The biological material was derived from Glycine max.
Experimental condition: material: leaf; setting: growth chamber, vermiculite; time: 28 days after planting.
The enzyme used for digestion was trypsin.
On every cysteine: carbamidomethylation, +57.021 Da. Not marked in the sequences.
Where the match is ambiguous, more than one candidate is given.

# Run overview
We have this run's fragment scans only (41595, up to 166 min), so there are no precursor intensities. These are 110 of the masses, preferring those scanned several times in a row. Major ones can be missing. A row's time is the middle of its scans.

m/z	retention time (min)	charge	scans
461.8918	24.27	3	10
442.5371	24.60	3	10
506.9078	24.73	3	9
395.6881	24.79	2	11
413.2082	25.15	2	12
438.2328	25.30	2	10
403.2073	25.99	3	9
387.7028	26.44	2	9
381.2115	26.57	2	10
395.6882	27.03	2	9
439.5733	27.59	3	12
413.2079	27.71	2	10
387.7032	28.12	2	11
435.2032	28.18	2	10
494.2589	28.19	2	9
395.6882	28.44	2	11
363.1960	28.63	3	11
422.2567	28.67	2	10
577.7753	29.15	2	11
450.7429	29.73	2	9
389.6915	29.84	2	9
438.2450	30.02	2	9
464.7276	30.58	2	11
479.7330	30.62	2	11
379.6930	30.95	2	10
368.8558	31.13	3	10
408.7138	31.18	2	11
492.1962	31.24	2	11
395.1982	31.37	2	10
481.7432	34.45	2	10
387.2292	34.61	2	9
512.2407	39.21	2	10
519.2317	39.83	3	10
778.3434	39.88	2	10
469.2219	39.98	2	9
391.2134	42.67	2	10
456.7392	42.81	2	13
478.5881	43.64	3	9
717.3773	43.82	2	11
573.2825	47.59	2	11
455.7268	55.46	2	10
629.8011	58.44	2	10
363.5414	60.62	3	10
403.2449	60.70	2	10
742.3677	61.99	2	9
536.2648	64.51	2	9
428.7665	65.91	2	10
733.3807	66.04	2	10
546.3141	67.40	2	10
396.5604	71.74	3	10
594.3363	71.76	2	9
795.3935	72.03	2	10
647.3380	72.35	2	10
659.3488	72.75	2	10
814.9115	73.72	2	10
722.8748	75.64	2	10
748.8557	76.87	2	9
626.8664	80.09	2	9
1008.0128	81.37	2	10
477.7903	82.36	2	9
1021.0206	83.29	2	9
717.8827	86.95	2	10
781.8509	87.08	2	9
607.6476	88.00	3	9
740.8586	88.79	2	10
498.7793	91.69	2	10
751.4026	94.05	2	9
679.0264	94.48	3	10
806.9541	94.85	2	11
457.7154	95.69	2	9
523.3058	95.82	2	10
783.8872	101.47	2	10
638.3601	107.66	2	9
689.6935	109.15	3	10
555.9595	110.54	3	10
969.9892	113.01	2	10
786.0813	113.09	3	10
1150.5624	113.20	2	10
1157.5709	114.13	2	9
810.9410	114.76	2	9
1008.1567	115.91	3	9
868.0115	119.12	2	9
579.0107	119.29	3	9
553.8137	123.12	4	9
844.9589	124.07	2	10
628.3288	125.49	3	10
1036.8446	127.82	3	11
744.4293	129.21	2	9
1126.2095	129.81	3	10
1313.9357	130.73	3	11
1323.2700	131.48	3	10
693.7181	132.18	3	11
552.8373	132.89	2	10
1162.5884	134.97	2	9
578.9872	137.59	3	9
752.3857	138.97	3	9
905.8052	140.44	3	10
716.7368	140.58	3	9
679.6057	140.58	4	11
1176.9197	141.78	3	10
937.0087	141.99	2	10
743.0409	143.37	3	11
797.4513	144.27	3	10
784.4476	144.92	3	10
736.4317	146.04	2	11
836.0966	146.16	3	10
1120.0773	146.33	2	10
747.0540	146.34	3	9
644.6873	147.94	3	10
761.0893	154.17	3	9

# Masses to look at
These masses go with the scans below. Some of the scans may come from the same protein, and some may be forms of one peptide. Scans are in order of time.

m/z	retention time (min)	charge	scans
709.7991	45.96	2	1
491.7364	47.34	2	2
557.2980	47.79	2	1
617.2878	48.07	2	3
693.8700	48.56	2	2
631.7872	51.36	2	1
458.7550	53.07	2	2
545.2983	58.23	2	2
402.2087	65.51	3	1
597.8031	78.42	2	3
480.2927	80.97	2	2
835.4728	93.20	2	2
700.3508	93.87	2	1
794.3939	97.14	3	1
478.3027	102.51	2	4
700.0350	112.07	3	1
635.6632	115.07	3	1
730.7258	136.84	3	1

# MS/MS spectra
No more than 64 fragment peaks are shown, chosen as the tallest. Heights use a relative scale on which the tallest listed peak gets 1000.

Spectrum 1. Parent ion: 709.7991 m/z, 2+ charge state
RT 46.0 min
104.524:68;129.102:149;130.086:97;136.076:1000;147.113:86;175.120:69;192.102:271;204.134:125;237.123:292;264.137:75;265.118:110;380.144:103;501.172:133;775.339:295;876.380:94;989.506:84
Assignment: YTDYTPCQDQK
Confidence: 0.99
Alternatives: none
Interpreted peaks: 147.11 y1 | 775.34 y6 | 876.38 y7 | 265.12 b2 | 380.14 b3 | 129.10 y1-H2O | 130.09 y1-NH3 | 237.12 a2 | 501.17 int PCQD | 136.08 imm(Y)

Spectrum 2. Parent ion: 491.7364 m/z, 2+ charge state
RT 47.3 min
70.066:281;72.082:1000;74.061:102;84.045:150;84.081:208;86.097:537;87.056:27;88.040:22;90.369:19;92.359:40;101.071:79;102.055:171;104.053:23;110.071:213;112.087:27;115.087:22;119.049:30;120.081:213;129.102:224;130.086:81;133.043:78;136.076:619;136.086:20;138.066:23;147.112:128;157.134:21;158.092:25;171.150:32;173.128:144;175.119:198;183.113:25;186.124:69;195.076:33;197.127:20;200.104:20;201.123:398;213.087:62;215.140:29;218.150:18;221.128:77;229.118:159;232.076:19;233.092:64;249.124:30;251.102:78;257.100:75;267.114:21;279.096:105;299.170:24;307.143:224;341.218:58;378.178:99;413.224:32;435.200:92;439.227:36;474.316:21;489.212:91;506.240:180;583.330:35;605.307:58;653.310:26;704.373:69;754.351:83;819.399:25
Assignment: YDVVQACK
Confidence: 0.90
Alternatives: none
Interpreted peaks: 147.11 y1 | 307.14 y2 | 378.18 y3 | 506.24 y4 | 605.31 y5 | 704.37 y6 | 819.40 y7 | 279.10 b2 | 129.10 y1-H2O | 130.09 y1-NH3 | 489.21 y4-NH3 | 251.10 a2 | 299.17 int VQA | 72.08 imm(V) | 84.05 imm(Q-NH3) | 84.08 imm(K-NH3) | 88.04 imm(D) | 101.07 imm(Q) | 133.04 imm(C(cam)) | 136.08 imm(Y)

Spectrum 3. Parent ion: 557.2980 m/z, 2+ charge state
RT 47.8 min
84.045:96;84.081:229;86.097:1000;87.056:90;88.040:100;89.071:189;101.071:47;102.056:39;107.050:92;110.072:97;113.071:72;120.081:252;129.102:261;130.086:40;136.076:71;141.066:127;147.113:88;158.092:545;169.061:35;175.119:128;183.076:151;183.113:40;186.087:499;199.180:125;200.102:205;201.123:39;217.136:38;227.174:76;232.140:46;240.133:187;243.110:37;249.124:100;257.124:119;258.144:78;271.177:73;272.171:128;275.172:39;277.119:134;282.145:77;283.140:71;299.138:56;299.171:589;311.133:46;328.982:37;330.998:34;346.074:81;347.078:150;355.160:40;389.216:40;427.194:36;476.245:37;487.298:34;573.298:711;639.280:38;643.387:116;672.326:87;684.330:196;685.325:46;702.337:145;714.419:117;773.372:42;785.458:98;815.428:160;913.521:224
Assignment: NALIEPSNQK
Confidence: 0.99
Alternatives: none
Interpreted peaks: 147.11 y1 | 275.17 y2 | 389.22 y3 | 476.25 y4 | 573.30 y5 | 702.34 y6 | 815.43 y7 | 186.09 b2 | 299.17 b3 | 129.10 y1-H2O | 130.09 y1-NH3 | 258.14 y2-NH3 | 684.33 y6-H2O | 685.33 y6-NH3 | 169.06 b2-NH3 | 282.15 b3-NH3 | 87.06 a1 | 158.09 a2 | 271.18 a3 | 199.18 int LI-CO | 227.17 int LI | 243.11 int NQ | 427.19 int PSNQ | 84.05 imm(E-H2O) | 84.08 imm(K-NH3) | 86.10 imm(L/I) | 101.07 imm(Q) | 102.06 imm(E)

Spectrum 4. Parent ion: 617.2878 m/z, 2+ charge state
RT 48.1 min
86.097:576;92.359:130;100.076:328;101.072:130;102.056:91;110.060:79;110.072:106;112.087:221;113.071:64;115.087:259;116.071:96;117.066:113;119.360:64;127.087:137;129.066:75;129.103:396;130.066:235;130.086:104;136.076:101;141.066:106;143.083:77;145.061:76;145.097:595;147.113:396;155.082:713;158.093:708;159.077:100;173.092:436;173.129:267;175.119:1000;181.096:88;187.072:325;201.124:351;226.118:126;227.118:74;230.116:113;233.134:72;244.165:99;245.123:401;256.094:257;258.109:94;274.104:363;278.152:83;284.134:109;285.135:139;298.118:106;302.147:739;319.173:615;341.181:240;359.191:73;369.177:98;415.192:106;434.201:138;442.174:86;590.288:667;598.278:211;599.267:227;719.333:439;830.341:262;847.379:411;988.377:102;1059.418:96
Assignment: ADSLQEGVDSGR
Confidence: 0.99
Alternatives: none
Interpreted peaks: 175.12 y1 | 319.17 y3 | 434.20 y4 | 590.29 y6 | 719.33 y7 | 187.07 b2 | 274.10 b3 | 158.09 y1-NH3 | 302.15 y3-NH3 | 415.19 y8-H2O 2+ | 256.09 b3-H2O | 369.18 b4-H2O | 159.08 a2 | 117.07 int SG-CO | 145.06 int SG | 173.13 int SL-CO | 201.12 int SL | 230.12 int QE-CO | 258.11 int QE | 86.10 imm(L/I) | 101.07 imm(Q) | 102.06 imm(E) | 112.09 imm(R-NH3)

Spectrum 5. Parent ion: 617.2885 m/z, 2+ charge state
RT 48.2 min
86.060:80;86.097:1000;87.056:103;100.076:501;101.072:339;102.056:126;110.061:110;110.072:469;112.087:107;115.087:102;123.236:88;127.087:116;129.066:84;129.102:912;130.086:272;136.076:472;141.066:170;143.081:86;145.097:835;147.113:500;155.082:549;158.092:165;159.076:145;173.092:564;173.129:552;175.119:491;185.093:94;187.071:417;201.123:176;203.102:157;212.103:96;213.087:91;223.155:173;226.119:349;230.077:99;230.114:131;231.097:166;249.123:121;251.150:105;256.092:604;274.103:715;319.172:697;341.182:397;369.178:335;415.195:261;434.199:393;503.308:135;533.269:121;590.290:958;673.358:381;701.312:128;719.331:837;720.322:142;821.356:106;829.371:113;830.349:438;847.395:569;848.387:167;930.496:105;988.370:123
The same precursor as scan 4 and at about the same time. Recurring here: that scan's b2, b3, y1, y3, y4, y6 and y7.
Assignment: ADSLQEGVDSGR
Confidence: 0.99
Alternatives: none
Interpreted peaks: 175.12 y1 | 319.17 y3 | 434.20 y4 | 533.27 y5 | 590.29 y6 | 719.33 y7 | 847.40 y8 | 187.07 b2 | 274.10 b3 | 701.31 b7 | 158.09 y1-NH3 | 415.20 y8-H2O 2+ | 256.09 b3-H2O | 369.18 b4-H2O | 159.08 a2 | 173.13 int SL-CO | 201.12 int SL | 86.10 imm(L/I) | 101.07 imm(Q) | 102.06 imm(E) | 112.09 imm(R-NH3)

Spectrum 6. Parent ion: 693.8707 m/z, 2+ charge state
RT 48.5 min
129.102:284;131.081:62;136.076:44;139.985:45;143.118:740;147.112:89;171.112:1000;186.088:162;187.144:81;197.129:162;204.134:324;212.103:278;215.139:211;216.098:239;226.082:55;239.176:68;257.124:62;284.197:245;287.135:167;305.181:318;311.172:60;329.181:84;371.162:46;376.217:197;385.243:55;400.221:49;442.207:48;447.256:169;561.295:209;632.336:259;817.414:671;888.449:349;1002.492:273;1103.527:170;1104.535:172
Assignment: AVLTNAGQANAATGK
Confidence: 0.99
Alternatives: none
Interpreted peaks: 147.11 y1 | 204.13 y2 | 305.18 y3 | 376.22 y4 | 447.26 y5 | 561.30 y6 | 632.34 y7 | 817.41 y9 | 888.45 y10 | 1002.49 y11 | 171.11 b2 | 284.20 b3 | 385.24 b4 | 129.10 y1-H2O | 143.12 a2 | 186.09 int NA | 187.14 int LT-CO | 197.13 int LT-H2O | 215.14 int LT | 216.10 int TN | 257.12 int AGQ | 287.14 int TNA | 311.17 int LTN-H2O | 329.18 int LTN | 400.22 int LTNA

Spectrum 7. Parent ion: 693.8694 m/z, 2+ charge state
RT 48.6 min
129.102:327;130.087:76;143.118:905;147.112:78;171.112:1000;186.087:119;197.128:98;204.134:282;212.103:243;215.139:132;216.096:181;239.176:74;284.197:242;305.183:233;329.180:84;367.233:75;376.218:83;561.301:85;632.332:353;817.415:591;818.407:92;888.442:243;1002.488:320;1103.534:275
The same precursor as scan 6 and at about the same time. The peaks in common include that scan's y2, y3, y4, y6, y7, y9, y10 and y11.
Assignment: AVLTNAGQANAATGK
Confidence: 0.99
Alternatives: none
Interpreted peaks: 147.11 y1 | 204.13 y2 | 305.18 y3 | 376.22 y4 | 561.30 y6 | 632.33 y7 | 817.42 y9 | 888.44 y10 | 1002.49 y11 | 1103.53 y12 | 171.11 b2 | 284.20 b3 | 129.10 y1-H2O | 130.09 y1-NH3 | 367.23 b4-H2O | 143.12 a2 | 186.09 int NA | 197.13 int LT-H2O | 215.14 int LT | 216.10 int TN | 329.18 int LTN

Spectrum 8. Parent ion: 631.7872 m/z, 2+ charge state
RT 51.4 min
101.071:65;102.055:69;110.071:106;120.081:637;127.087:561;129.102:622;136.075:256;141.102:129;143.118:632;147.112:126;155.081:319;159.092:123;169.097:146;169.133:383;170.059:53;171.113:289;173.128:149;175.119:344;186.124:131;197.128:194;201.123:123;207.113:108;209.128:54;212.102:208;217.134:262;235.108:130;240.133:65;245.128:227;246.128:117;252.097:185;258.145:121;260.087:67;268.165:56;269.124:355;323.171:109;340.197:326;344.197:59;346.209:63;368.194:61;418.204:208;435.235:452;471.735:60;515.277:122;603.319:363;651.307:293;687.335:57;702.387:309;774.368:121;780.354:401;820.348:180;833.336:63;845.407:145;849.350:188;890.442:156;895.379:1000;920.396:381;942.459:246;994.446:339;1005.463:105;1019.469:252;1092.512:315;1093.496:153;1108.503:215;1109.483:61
Assignment: GPNVDESEPYR
Confidence: 0.99
Alternatives: none
Interpreted peaks: 175.12 y1 | 435.24 y3 | 651.31 y5 | 780.35 y6 | 895.38 y7 | 994.45 y8 | 155.08 b2 | 269.12 b3 | 368.19 b4 | 418.20 y3-NH3 | 252.10 b3-NH3 | 127.09 a2 | 340.20 a4 | 102.06 imm(E) | 136.08 imm(Y)
Another precursor seems to contribute: FPVAGSEDDAQK, charge 2, m/z 632.29; its peaks: 147.11 y1 | 245.13 b2 | 344.20 b3 | 346.21 y3 | 920.40 y9 | 1019.47 y10

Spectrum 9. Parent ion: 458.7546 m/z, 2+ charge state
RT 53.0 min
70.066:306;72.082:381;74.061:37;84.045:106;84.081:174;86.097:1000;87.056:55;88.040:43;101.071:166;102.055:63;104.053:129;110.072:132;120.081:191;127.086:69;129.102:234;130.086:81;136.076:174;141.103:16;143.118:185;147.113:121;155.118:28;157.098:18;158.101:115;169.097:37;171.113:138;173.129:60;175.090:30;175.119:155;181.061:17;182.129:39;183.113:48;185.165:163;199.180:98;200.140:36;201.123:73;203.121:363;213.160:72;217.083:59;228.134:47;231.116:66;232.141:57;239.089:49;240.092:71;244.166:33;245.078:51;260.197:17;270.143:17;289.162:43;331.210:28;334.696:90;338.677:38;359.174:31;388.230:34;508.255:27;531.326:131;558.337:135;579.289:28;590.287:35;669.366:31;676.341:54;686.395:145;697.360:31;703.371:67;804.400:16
Assignment: MVQVAVNR
Confidence: 0.98
Alternatives: none
Interpreted peaks: 175.12 y1 | 289.16 y2 | 388.23 y3 | 558.34 y5 | 686.40 y6 | 231.12 b2 | 359.17 b3 | 669.37 y6-NH3 | 203.12 a2 | 72.08 imm(V) | 84.05 imm(Q-NH3) | 87.06 imm(N) | 101.07 imm(Q) | 104.05 imm(M)

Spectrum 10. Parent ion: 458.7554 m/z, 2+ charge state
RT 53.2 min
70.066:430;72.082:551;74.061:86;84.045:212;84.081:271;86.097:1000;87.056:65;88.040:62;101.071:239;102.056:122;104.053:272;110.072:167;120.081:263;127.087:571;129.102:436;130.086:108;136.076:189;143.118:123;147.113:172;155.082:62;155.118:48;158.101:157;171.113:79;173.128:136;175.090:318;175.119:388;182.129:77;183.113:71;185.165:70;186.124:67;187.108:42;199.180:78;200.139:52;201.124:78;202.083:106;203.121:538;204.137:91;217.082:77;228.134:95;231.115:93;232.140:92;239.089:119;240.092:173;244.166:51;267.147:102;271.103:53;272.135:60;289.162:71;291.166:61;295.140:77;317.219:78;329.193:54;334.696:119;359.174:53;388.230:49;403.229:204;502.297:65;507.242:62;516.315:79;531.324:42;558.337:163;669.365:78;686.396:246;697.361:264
Same precursor as scan 9 and at about the same time. Recurring here: that scan's b2, b3, y1, y2, y3, y5 and y6.
Assignment: MVQVAVNR
Confidence: 0.98
Alternatives: none
Interpreted peaks: 175.12 y1 | 289.16 y2 | 388.23 y3 | 558.34 y5 | 686.40 y6 | 231.12 b2 | 359.17 b3 | 272.14 y2-NH3 | 669.37 y6-NH3 | 203.12 a2 | 72.08 imm(V) | 84.05 imm(Q-NH3) | 87.06 imm(N) | 101.07 imm(Q) | 104.05 imm(M)

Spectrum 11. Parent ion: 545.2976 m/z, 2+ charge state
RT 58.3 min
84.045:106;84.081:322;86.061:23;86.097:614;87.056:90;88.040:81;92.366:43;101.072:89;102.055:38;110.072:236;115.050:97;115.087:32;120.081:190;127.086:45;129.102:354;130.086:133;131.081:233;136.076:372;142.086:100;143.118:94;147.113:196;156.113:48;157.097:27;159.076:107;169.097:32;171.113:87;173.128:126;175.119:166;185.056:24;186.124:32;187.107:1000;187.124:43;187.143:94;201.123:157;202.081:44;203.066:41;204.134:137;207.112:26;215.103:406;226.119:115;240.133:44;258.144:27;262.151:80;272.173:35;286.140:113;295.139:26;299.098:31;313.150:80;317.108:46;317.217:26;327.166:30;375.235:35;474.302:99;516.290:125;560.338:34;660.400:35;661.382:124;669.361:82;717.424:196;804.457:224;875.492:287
Assignment: DVASGSVVISR
Confidence: 0.99
Alternatives: none
Interpreted peaks: 175.12 y1 | 262.15 y2 | 375.24 y3 | 474.30 y4 | 660.40 y6 | 717.42 y7 | 804.46 y8 | 875.49 y9 | 215.10 b2 | 286.14 b3 | 88.04 a1 | 187.11 a2 | 258.14 a3 | 131.08 int AS-CO | 143.12 int VA-CO | 159.08 int AS | 171.11 int VA | 173.13 int IS-CO | 201.12 int IS | 86.10 imm(L/I)

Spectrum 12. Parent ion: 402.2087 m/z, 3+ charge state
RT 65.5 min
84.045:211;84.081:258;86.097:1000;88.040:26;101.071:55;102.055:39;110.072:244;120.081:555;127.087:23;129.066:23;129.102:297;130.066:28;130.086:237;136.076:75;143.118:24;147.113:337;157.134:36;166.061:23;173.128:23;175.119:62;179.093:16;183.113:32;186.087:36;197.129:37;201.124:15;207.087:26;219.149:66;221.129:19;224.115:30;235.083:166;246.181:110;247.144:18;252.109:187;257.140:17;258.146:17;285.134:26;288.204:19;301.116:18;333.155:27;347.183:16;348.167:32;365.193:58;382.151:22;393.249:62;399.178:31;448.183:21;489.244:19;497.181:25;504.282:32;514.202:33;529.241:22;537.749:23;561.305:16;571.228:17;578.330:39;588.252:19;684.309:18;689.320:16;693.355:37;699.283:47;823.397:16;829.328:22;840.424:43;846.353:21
Assignment: LNHFDGQFVK
Confidence: 0.99
Alternatives: none
Interpreted peaks: 147.11 y1 | 246.18 y2 | 393.25 y3 | 197.13 y3 2+ | 578.33 y5 | 693.36 y6 | 347.18 y6 2+ | 840.42 y7 | 489.24 y8 2+ | 365.19 b3 | 684.31 b6 | 129.10 y1-H2O | 130.09 y1-NH3 | 504.28 y4-NH3 | 561.31 y5-NH3 | 823.40 y7-NH3 | 537.75 y9-NH3 2+ | 348.17 b3-NH3 | 186.09 int GQ | 219.15 int FV-CO | 224.12 int NH-CO | 247.14 int FV | 252.11 int NH | 257.14 int HF-CO | 285.13 int HF | 301.12 int DGQ | 333.16 int GQF | 399.18 int NHF | 448.18 int FDGQ | 514.20 int NHFD | 84.05 imm(Q-NH3) | 84.08 imm(K-NH3) | 86.10 imm(L/I) | 88.04 imm(D) | 101.07 imm(Q) | 110.07 imm(H) | 120.08 imm(F)

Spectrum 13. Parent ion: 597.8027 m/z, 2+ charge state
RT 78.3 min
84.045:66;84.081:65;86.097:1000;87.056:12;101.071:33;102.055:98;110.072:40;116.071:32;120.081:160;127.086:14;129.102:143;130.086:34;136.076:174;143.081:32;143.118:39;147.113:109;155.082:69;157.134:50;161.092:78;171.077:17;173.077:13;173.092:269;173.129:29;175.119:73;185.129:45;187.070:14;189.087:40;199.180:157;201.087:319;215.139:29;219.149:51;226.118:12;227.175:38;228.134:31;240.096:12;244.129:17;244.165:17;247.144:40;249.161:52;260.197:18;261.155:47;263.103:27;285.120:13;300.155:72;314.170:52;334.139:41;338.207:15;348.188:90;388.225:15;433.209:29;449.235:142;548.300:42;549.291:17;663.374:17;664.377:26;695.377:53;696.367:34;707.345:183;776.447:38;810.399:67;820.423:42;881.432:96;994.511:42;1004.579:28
Assignment: AEIADFVTSNK
Confidence: 0.99
Alternatives: none
Interpreted peaks: 147.11 y1 | 261.16 y2 | 348.19 y3 | 449.24 y4 | 548.30 y5 | 695.38 y6 | 810.40 y7 | 881.43 y8 | 994.51 y9 | 201.09 b2 | 314.17 b3 | 129.10 y1-H2O | 130.09 y1-NH3 | 244.13 y2-NH3 | 173.09 a2 | 157.13 int IA-CO | 161.09 int TS-CO | 171.08 int TS-H2O | 185.13 int IA | 187.07 int AD | 189.09 int TS | 219.15 int FV-CO | 247.14 int FV | 263.10 int DF | 300.16 int IAD | 334.14 int ADF | 433.21 int ADFV | 84.05 imm(E-H2O) | 84.08 imm(K-NH3) | 86.10 imm(L/I) | 87.06 imm(N) | 102.06 imm(E) | 120.08 imm(F)

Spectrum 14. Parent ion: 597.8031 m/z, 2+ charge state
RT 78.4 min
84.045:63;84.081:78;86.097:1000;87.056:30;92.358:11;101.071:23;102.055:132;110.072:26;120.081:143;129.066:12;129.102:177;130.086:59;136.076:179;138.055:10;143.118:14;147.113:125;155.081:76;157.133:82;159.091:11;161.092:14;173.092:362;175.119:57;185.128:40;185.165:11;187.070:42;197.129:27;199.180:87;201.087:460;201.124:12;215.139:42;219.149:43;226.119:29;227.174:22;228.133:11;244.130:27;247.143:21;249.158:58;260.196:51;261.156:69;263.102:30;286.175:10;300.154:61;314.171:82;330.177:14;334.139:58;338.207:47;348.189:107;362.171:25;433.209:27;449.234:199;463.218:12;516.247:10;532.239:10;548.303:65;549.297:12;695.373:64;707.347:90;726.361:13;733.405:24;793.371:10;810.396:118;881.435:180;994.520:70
Same precursor as scan 13 and at about the same time. The peaks in common include that scan's y2, y3, y4, y5, y6, y7, y8 and y9.
Assignment: AEIADFVTSNK
Confidence: 0.99
Alternatives: none
Interpreted peaks: 147.11 y1 | 261.16 y2 | 348.19 y3 | 449.23 y4 | 548.30 y5 | 695.37 y6 | 810.40 y7 | 881.44 y8 | 994.52 y9 | 201.09 b2 | 314.17 b3 | 129.10 y1-H2O | 130.09 y1-NH3 | 244.13 y2-NH3 | 330.18 y3-H2O | 793.37 y7-NH3 | 173.09 a2 | 286.18 a3 | 157.13 int IA-CO | 185.13 int IA | 187.07 int AD | 201.12 int VT | 219.15 int FV-CO | 247.14 int FV | 263.10 int DF | 300.15 int IAD | 334.14 int ADF | 362.17 int DFV | 433.21 int ADFV | 463.22 int DFVT | 84.05 imm(E-H2O) | 84.08 imm(K-NH3) | 86.10 imm(L/I) | 87.06 imm(N) | 102.06 imm(E) | 120.08 imm(F)

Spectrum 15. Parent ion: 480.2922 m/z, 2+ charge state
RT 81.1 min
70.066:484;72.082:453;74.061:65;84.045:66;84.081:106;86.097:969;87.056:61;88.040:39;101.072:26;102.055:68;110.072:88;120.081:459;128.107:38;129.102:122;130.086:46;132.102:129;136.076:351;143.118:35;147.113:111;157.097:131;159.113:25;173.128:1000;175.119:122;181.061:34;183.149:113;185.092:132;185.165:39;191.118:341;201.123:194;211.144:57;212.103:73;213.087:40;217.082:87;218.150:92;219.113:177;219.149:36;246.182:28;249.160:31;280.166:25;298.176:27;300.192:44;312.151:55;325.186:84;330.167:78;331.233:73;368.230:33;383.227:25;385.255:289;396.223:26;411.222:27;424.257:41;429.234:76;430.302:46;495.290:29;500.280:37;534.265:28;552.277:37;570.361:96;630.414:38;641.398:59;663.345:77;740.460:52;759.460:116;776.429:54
Assignment: SIESIVIAK
Confidence: 0.99
Alternatives: none
Interpreted peaks: 147.11 y1 | 218.15 y2 | 331.23 y3 | 430.30 y4 | 630.41 y6 | 759.46 y7 | 201.12 b2 | 330.17 b3 | 129.10 y1-H2O | 130.09 y1-NH3 | 312.15 b3-H2O | 173.13 a2 | 217.08 int ES | 300.19 int SIV | 429.23 int ESIV | 72.08 imm(V) | 84.05 imm(E-H2O) | 84.08 imm(K-NH3) | 86.10 imm(L/I) | 102.06 imm(E)
Another precursor seems to contribute: SPLYDPLR, charge 2, m/z 480.76; its peaks: 175.12 y1 | 185.09 b2 | 298.18 b3 | 385.26 y3 | 500.28 y4 | 663.35 y5 | 776.43 y6

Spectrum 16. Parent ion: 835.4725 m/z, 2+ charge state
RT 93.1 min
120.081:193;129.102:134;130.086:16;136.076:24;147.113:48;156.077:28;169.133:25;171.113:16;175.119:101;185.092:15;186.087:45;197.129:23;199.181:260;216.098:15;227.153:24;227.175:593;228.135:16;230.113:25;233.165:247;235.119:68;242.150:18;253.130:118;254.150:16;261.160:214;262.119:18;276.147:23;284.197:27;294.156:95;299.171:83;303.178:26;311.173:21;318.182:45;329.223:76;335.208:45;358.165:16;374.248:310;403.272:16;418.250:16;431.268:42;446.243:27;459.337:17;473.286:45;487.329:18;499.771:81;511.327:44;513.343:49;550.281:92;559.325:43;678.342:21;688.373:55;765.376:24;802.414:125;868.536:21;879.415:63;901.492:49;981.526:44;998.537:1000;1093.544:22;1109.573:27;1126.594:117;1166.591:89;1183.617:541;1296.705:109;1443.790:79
Assignment: IIFIGQPVNSQVAQR
Confidence: 0.99
Alternatives: none
Interpreted peaks: 175.12 y1 | 303.18 y2 | 473.29 y4 | 688.37 y6 | 802.41 y7 | 901.49 y8 | 998.54 y9 | 499.77 y9 2+ | 1126.59 y10 | 1183.62 y11 | 1296.71 y12 | 1443.79 y13 | 227.18 b2 | 374.25 b3 | 487.33 b4 | 868.54 b8 | 981.53 y9-NH3 | 1109.57 y10-NH3 | 1166.59 y11-NH3 | 199.18 a2 | 459.34 a4 | 169.13 int PV-CO | 171.11 int IG | 186.09 int GQ | 197.13 int PV | 216.10 int SQ | 228.14 int QV | 233.17 int IF-CO | 261.16 int IF | 299.17 int IGQ | 311.17 int PVN | 318.18 int FIG | 431.27 int IFIG | 446.24 int FIGQ | 120.08 imm(F)

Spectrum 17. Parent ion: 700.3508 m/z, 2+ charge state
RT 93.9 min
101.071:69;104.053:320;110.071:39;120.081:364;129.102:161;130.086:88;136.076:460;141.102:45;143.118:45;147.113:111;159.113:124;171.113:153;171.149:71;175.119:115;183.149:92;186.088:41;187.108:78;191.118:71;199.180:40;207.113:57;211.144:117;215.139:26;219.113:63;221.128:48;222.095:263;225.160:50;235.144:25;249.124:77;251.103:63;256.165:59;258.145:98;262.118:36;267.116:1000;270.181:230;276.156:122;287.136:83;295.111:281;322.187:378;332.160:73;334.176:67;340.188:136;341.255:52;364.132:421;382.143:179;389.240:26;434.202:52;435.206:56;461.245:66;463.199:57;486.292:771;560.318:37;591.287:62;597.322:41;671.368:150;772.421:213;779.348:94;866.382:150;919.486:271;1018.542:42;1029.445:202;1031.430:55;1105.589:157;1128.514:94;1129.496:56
Assignment: MYSVFTGQPLEK
Confidence: 0.99
Alternatives: none
Interpreted peaks: 147.11 y1 | 276.16 y2 | 389.24 y3 | 486.29 y4 | 671.37 y6 | 772.42 y7 | 919.49 y8 | 1105.59 y10 | 295.11 b2 | 382.14 b3 | 129.10 y1-H2O | 130.09 y1-NH3 | 258.15 y2-H2O | 597.32 y5-NH3 | 364.13 b3-H2O | 463.20 b4-H2O | 267.12 a2 | 159.11 int SV-CO | 183.15 int PL-CO | 186.09 int GQ | 187.11 int SV | 211.14 int PL | 221.13 int FT-CO | 249.12 int FT | 251.10 int YS | 287.14 int TGQ | 334.18 int SVF | 340.19 int PLE | 434.20 int FTGQ | 101.07 imm(Q) | 104.05 imm(M) | 120.08 imm(F) | 136.08 imm(Y)

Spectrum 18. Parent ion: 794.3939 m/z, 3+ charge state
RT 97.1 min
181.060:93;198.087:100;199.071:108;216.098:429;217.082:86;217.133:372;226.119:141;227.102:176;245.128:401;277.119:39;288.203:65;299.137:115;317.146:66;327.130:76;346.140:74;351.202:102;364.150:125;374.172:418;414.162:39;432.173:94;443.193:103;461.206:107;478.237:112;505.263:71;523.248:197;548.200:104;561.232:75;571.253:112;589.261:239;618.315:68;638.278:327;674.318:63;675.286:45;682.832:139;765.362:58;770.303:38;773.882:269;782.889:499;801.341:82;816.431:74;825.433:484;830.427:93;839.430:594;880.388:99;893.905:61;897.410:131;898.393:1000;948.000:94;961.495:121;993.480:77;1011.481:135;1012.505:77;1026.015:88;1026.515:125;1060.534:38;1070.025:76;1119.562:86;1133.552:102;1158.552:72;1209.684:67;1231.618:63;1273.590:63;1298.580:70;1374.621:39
Assignment: RPSSRPEAQPEELSIPFESQP
Confidence: 0.90
Alternatives: none
Interpreted peaks: 505.26 b9 2+ | 618.32 b11 2+ | 682.83 b12 2+ | 782.89 b14 2+ | 839.43 b15 2+ | 961.50 b17 2+ | 1026.02 b18 2+ | 1133.55 b20 2+ | 226.12 y2-H2O | 227.10 y2-NH3 | 589.26 y5-H2O | 674.32 b12-NH3 2+ | 773.88 b14-H2O 2+ | 830.43 b15-H2O 2+ | 1060.53 b19-H2O 2+ | 346.14 int FES-H2O | 364.15 int FES | 374.17 int PFE | 461.21 int PFES | 1026.52 b18 2+ iso1
Another precursor seems to contribute: TNTDFLPYNGDGFK, charge 2, m/z 794.87; its peaks: 216.10 b2 | 317.15 b3 | 351.20 y3 | 432.17 b4 | 523.25 y5 | 897.41 y8

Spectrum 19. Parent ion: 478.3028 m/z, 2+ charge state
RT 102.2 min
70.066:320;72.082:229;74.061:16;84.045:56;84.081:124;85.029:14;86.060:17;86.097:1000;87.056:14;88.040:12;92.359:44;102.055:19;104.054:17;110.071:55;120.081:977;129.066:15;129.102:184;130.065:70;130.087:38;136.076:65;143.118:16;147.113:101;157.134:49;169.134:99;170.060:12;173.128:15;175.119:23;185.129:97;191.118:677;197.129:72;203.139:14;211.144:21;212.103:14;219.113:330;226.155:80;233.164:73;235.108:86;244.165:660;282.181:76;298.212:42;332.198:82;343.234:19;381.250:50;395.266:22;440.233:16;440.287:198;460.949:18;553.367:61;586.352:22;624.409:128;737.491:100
Assignment: AFLALPVPK
Confidence: 0.99
Alternatives: none
Interpreted peaks: 147.11 y1 | 244.17 y2 | 343.23 y3 | 440.29 y4 | 553.37 y5 | 624.41 y6 | 737.49 y7 | 219.11 b2 | 332.20 b3 | 129.10 y1-H2O | 130.09 y1-NH3 | 226.16 y2-H2O | 191.12 a2 | 157.13 int LA-CO | 169.13 int PV-CO | 185.13 int LA | 197.13 int PV | 211.14 int LP | 282.18 int ALP | 298.21 int LAL | 381.25 int ALPV | 395.27 int LALP | 70.07 imm(P) | 72.08 imm(V) | 84.08 imm(K-NH3) | 86.10 imm(L/I) | 120.08 imm(F)

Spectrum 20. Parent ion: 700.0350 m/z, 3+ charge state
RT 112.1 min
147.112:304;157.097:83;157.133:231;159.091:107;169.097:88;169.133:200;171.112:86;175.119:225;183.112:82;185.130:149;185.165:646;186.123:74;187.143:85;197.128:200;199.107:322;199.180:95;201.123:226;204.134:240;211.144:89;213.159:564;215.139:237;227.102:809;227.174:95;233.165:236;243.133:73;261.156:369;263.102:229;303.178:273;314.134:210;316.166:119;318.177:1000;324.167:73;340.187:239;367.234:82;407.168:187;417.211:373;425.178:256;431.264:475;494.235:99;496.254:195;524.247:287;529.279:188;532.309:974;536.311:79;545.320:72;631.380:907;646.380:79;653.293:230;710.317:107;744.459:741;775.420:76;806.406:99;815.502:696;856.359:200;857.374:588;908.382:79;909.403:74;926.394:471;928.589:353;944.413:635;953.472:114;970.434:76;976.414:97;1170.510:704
Assignment: EASHVEGFSPELALVTIGGGK
Confidence: 0.99
Alternatives: none
Interpreted peaks: 147.11 y1 | 204.13 y2 | 261.16 y3 | 318.18 y4 | 431.26 y5 | 532.31 y6 | 631.38 y7 | 744.46 y8 | 815.50 y9 | 928.59 y10 | 425.18 b4 | 524.25 b5 | 653.29 b6 | 710.32 b7 | 857.37 b8 | 944.41 b9 | 1170.51 b11 | 186.12 y2-H2O | 407.17 b4-H2O | 926.39 b9-H2O | 496.25 a5 | 157.13 int LA-CO | 171.11 int IG | 183.11 int VT-H2O | 185.13 int LA | 185.17 int LV-CO | 187.14 int TI-CO | 197.13 int TI-H2O | 199.11 int PE-CO | 201.12 int VT | 213.16 int LV | 215.14 int TI | 227.10 int PE | 243.13 int EL | 314.13 int SPE | 324.17 int SHV | 340.19 int PEL

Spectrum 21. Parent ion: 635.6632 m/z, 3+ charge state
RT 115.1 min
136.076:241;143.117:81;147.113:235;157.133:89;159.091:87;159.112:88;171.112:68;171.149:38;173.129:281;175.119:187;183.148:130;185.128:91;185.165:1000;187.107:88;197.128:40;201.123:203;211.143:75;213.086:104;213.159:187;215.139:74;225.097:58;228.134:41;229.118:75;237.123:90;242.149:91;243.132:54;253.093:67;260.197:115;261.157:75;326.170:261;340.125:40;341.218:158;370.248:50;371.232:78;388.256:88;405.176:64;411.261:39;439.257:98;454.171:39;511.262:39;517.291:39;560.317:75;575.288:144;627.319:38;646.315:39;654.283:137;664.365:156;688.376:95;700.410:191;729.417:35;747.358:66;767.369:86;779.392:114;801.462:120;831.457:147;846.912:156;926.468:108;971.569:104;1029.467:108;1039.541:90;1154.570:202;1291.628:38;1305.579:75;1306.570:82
Assignment: VISLNSHDLFDFEQLK
Confidence: 0.99
Alternatives: none
Interpreted peaks: 147.11 y1 | 260.20 y2 | 388.26 y3 | 517.29 y4 | 664.37 y5 | 779.39 y6 | 926.47 y7 | 1039.54 y8 | 1154.57 y9 | 1291.63 y10 | 646.32 y10 2+ | 846.91 y14 2+ | 213.16 b2 | 371.23 y3-NH3 | 185.17 a2 | 340.13 int SHD | 405.18 int FEQ

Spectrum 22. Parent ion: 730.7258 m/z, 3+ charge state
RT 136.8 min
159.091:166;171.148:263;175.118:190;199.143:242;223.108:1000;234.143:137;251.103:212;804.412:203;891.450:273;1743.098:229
Assignment: VVLGFLNSLVGAESDELAAASK
Confidence: 0.60
Alternatives: none
Interpreted peaks: 234.14 y2 | 804.41 y8 | 891.45 y9 | 199.14 b2 | 171.15 a2

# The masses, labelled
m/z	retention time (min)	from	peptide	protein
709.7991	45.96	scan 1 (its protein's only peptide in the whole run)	YTDYTPCQDQK	Methyltransferase (K7MRH9) (rests on one peptide)
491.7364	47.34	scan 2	YDVVQACK	Alkyl transferase (I1MBA3)
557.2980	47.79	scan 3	NALIEPSNQK	Probable glucan 1,3-alpha-glucosidase (I1JXY2)
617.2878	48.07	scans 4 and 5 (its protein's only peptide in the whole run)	ADSLQEGVDSGR	Uncharacterized protein (K7K9P4) (rests on one peptide)
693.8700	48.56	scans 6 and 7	AVLTNAGQANAATGK	Arginine biosynthesis bifunctional protein ArgJ, chloroplastic (I1LYU9)
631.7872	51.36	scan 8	GPNVDESEPYR	Probable glucan 1,3-alpha-glucosidase (I1JXY2)
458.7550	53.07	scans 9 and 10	MVQVAVNR	Arginine biosynthesis bifunctional protein ArgJ, chloroplastic (I1LYU9)
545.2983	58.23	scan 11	DVASGSVVISR	proline--tRNA ligase (I1MPJ4)
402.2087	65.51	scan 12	LNHFDGQFVK	Protein disulfide-isomerase (I1LL59)
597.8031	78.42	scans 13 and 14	AEIADFVTSNK	Protein disulfide-isomerase (I1LL59)
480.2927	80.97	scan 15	SIESIVIAK	Protein disulfide-isomerase (I1LL59)
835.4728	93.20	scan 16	IIFIGQPVNSQVAQR	ATP-dependent Clp protease proteolytic subunit (K7LT03)
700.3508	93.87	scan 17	MYSVFTGQPLEK	ATP-dependent Clp protease proteolytic subunit (K7LT03)
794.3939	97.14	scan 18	RPSSRPEAQPEELSIPFESQP	Small ribosomal subunit protein uS17c (A0A0R0GYV0)
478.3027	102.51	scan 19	AFLALPVPK	Small ribosomal subunit protein uS17c (A0A0R0GYV0)
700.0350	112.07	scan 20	EASHVEGFSPELALVTIGGGK	proline--tRNA ligase (I1MPJ4)
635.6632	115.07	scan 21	VISLNSHDLFDFEQLK	Probable glucan 1,3-alpha-glucosidase (I1JXY2)
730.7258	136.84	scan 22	VVLGFLNSLVGAESDELAAASK (uncertain)	Protein disulfide-isomerase (I1LL59), if the peptide is right

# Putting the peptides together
- Scans 3, 8 and 21: 3 peptides of Probable glucan 1,3-alpha-glucosidase (LOC100817168, I1JXY2). These scans cover residues 168-183, 238-248 and 868-877 of its 914 residues.
- Scans 6, 7, 9 and 10: 2 peptides of Arginine biosynthesis bifunctional protein ArgJ, chloroplastic (LOC100809547, I1LYU9). These scans cover residues 126-140 and 264-271 of its 464 residues.
- Scans 11 and 20: 2 peptides of proline--tRNA ligase (LOC100788013, I1MPJ4). These scans cover residues 142-162 and 417-427 of its 546 residues.
- Scans 12, 13, 14 and 15: 3 peptides of Protein disulfide-isomerase (LOC100790223, I1LL59). These scans cover residues 292-312 and 491-499 of its 586 residues. Scan 22 may belong here too.
- Scans 16 and 17: 2 peptides of ATP-dependent Clp protease proteolytic subunit (LOC100796744, K7LT03). These scans cover residues 108-122 and 232-243 of its 273 residues.
- Scans 18 and 19: 2 peptides of Small ribosomal subunit protein uS17c (GLYMA_13G357200, A0A0R0GYV0). These scans cover residues 147-176 of its 176 residues.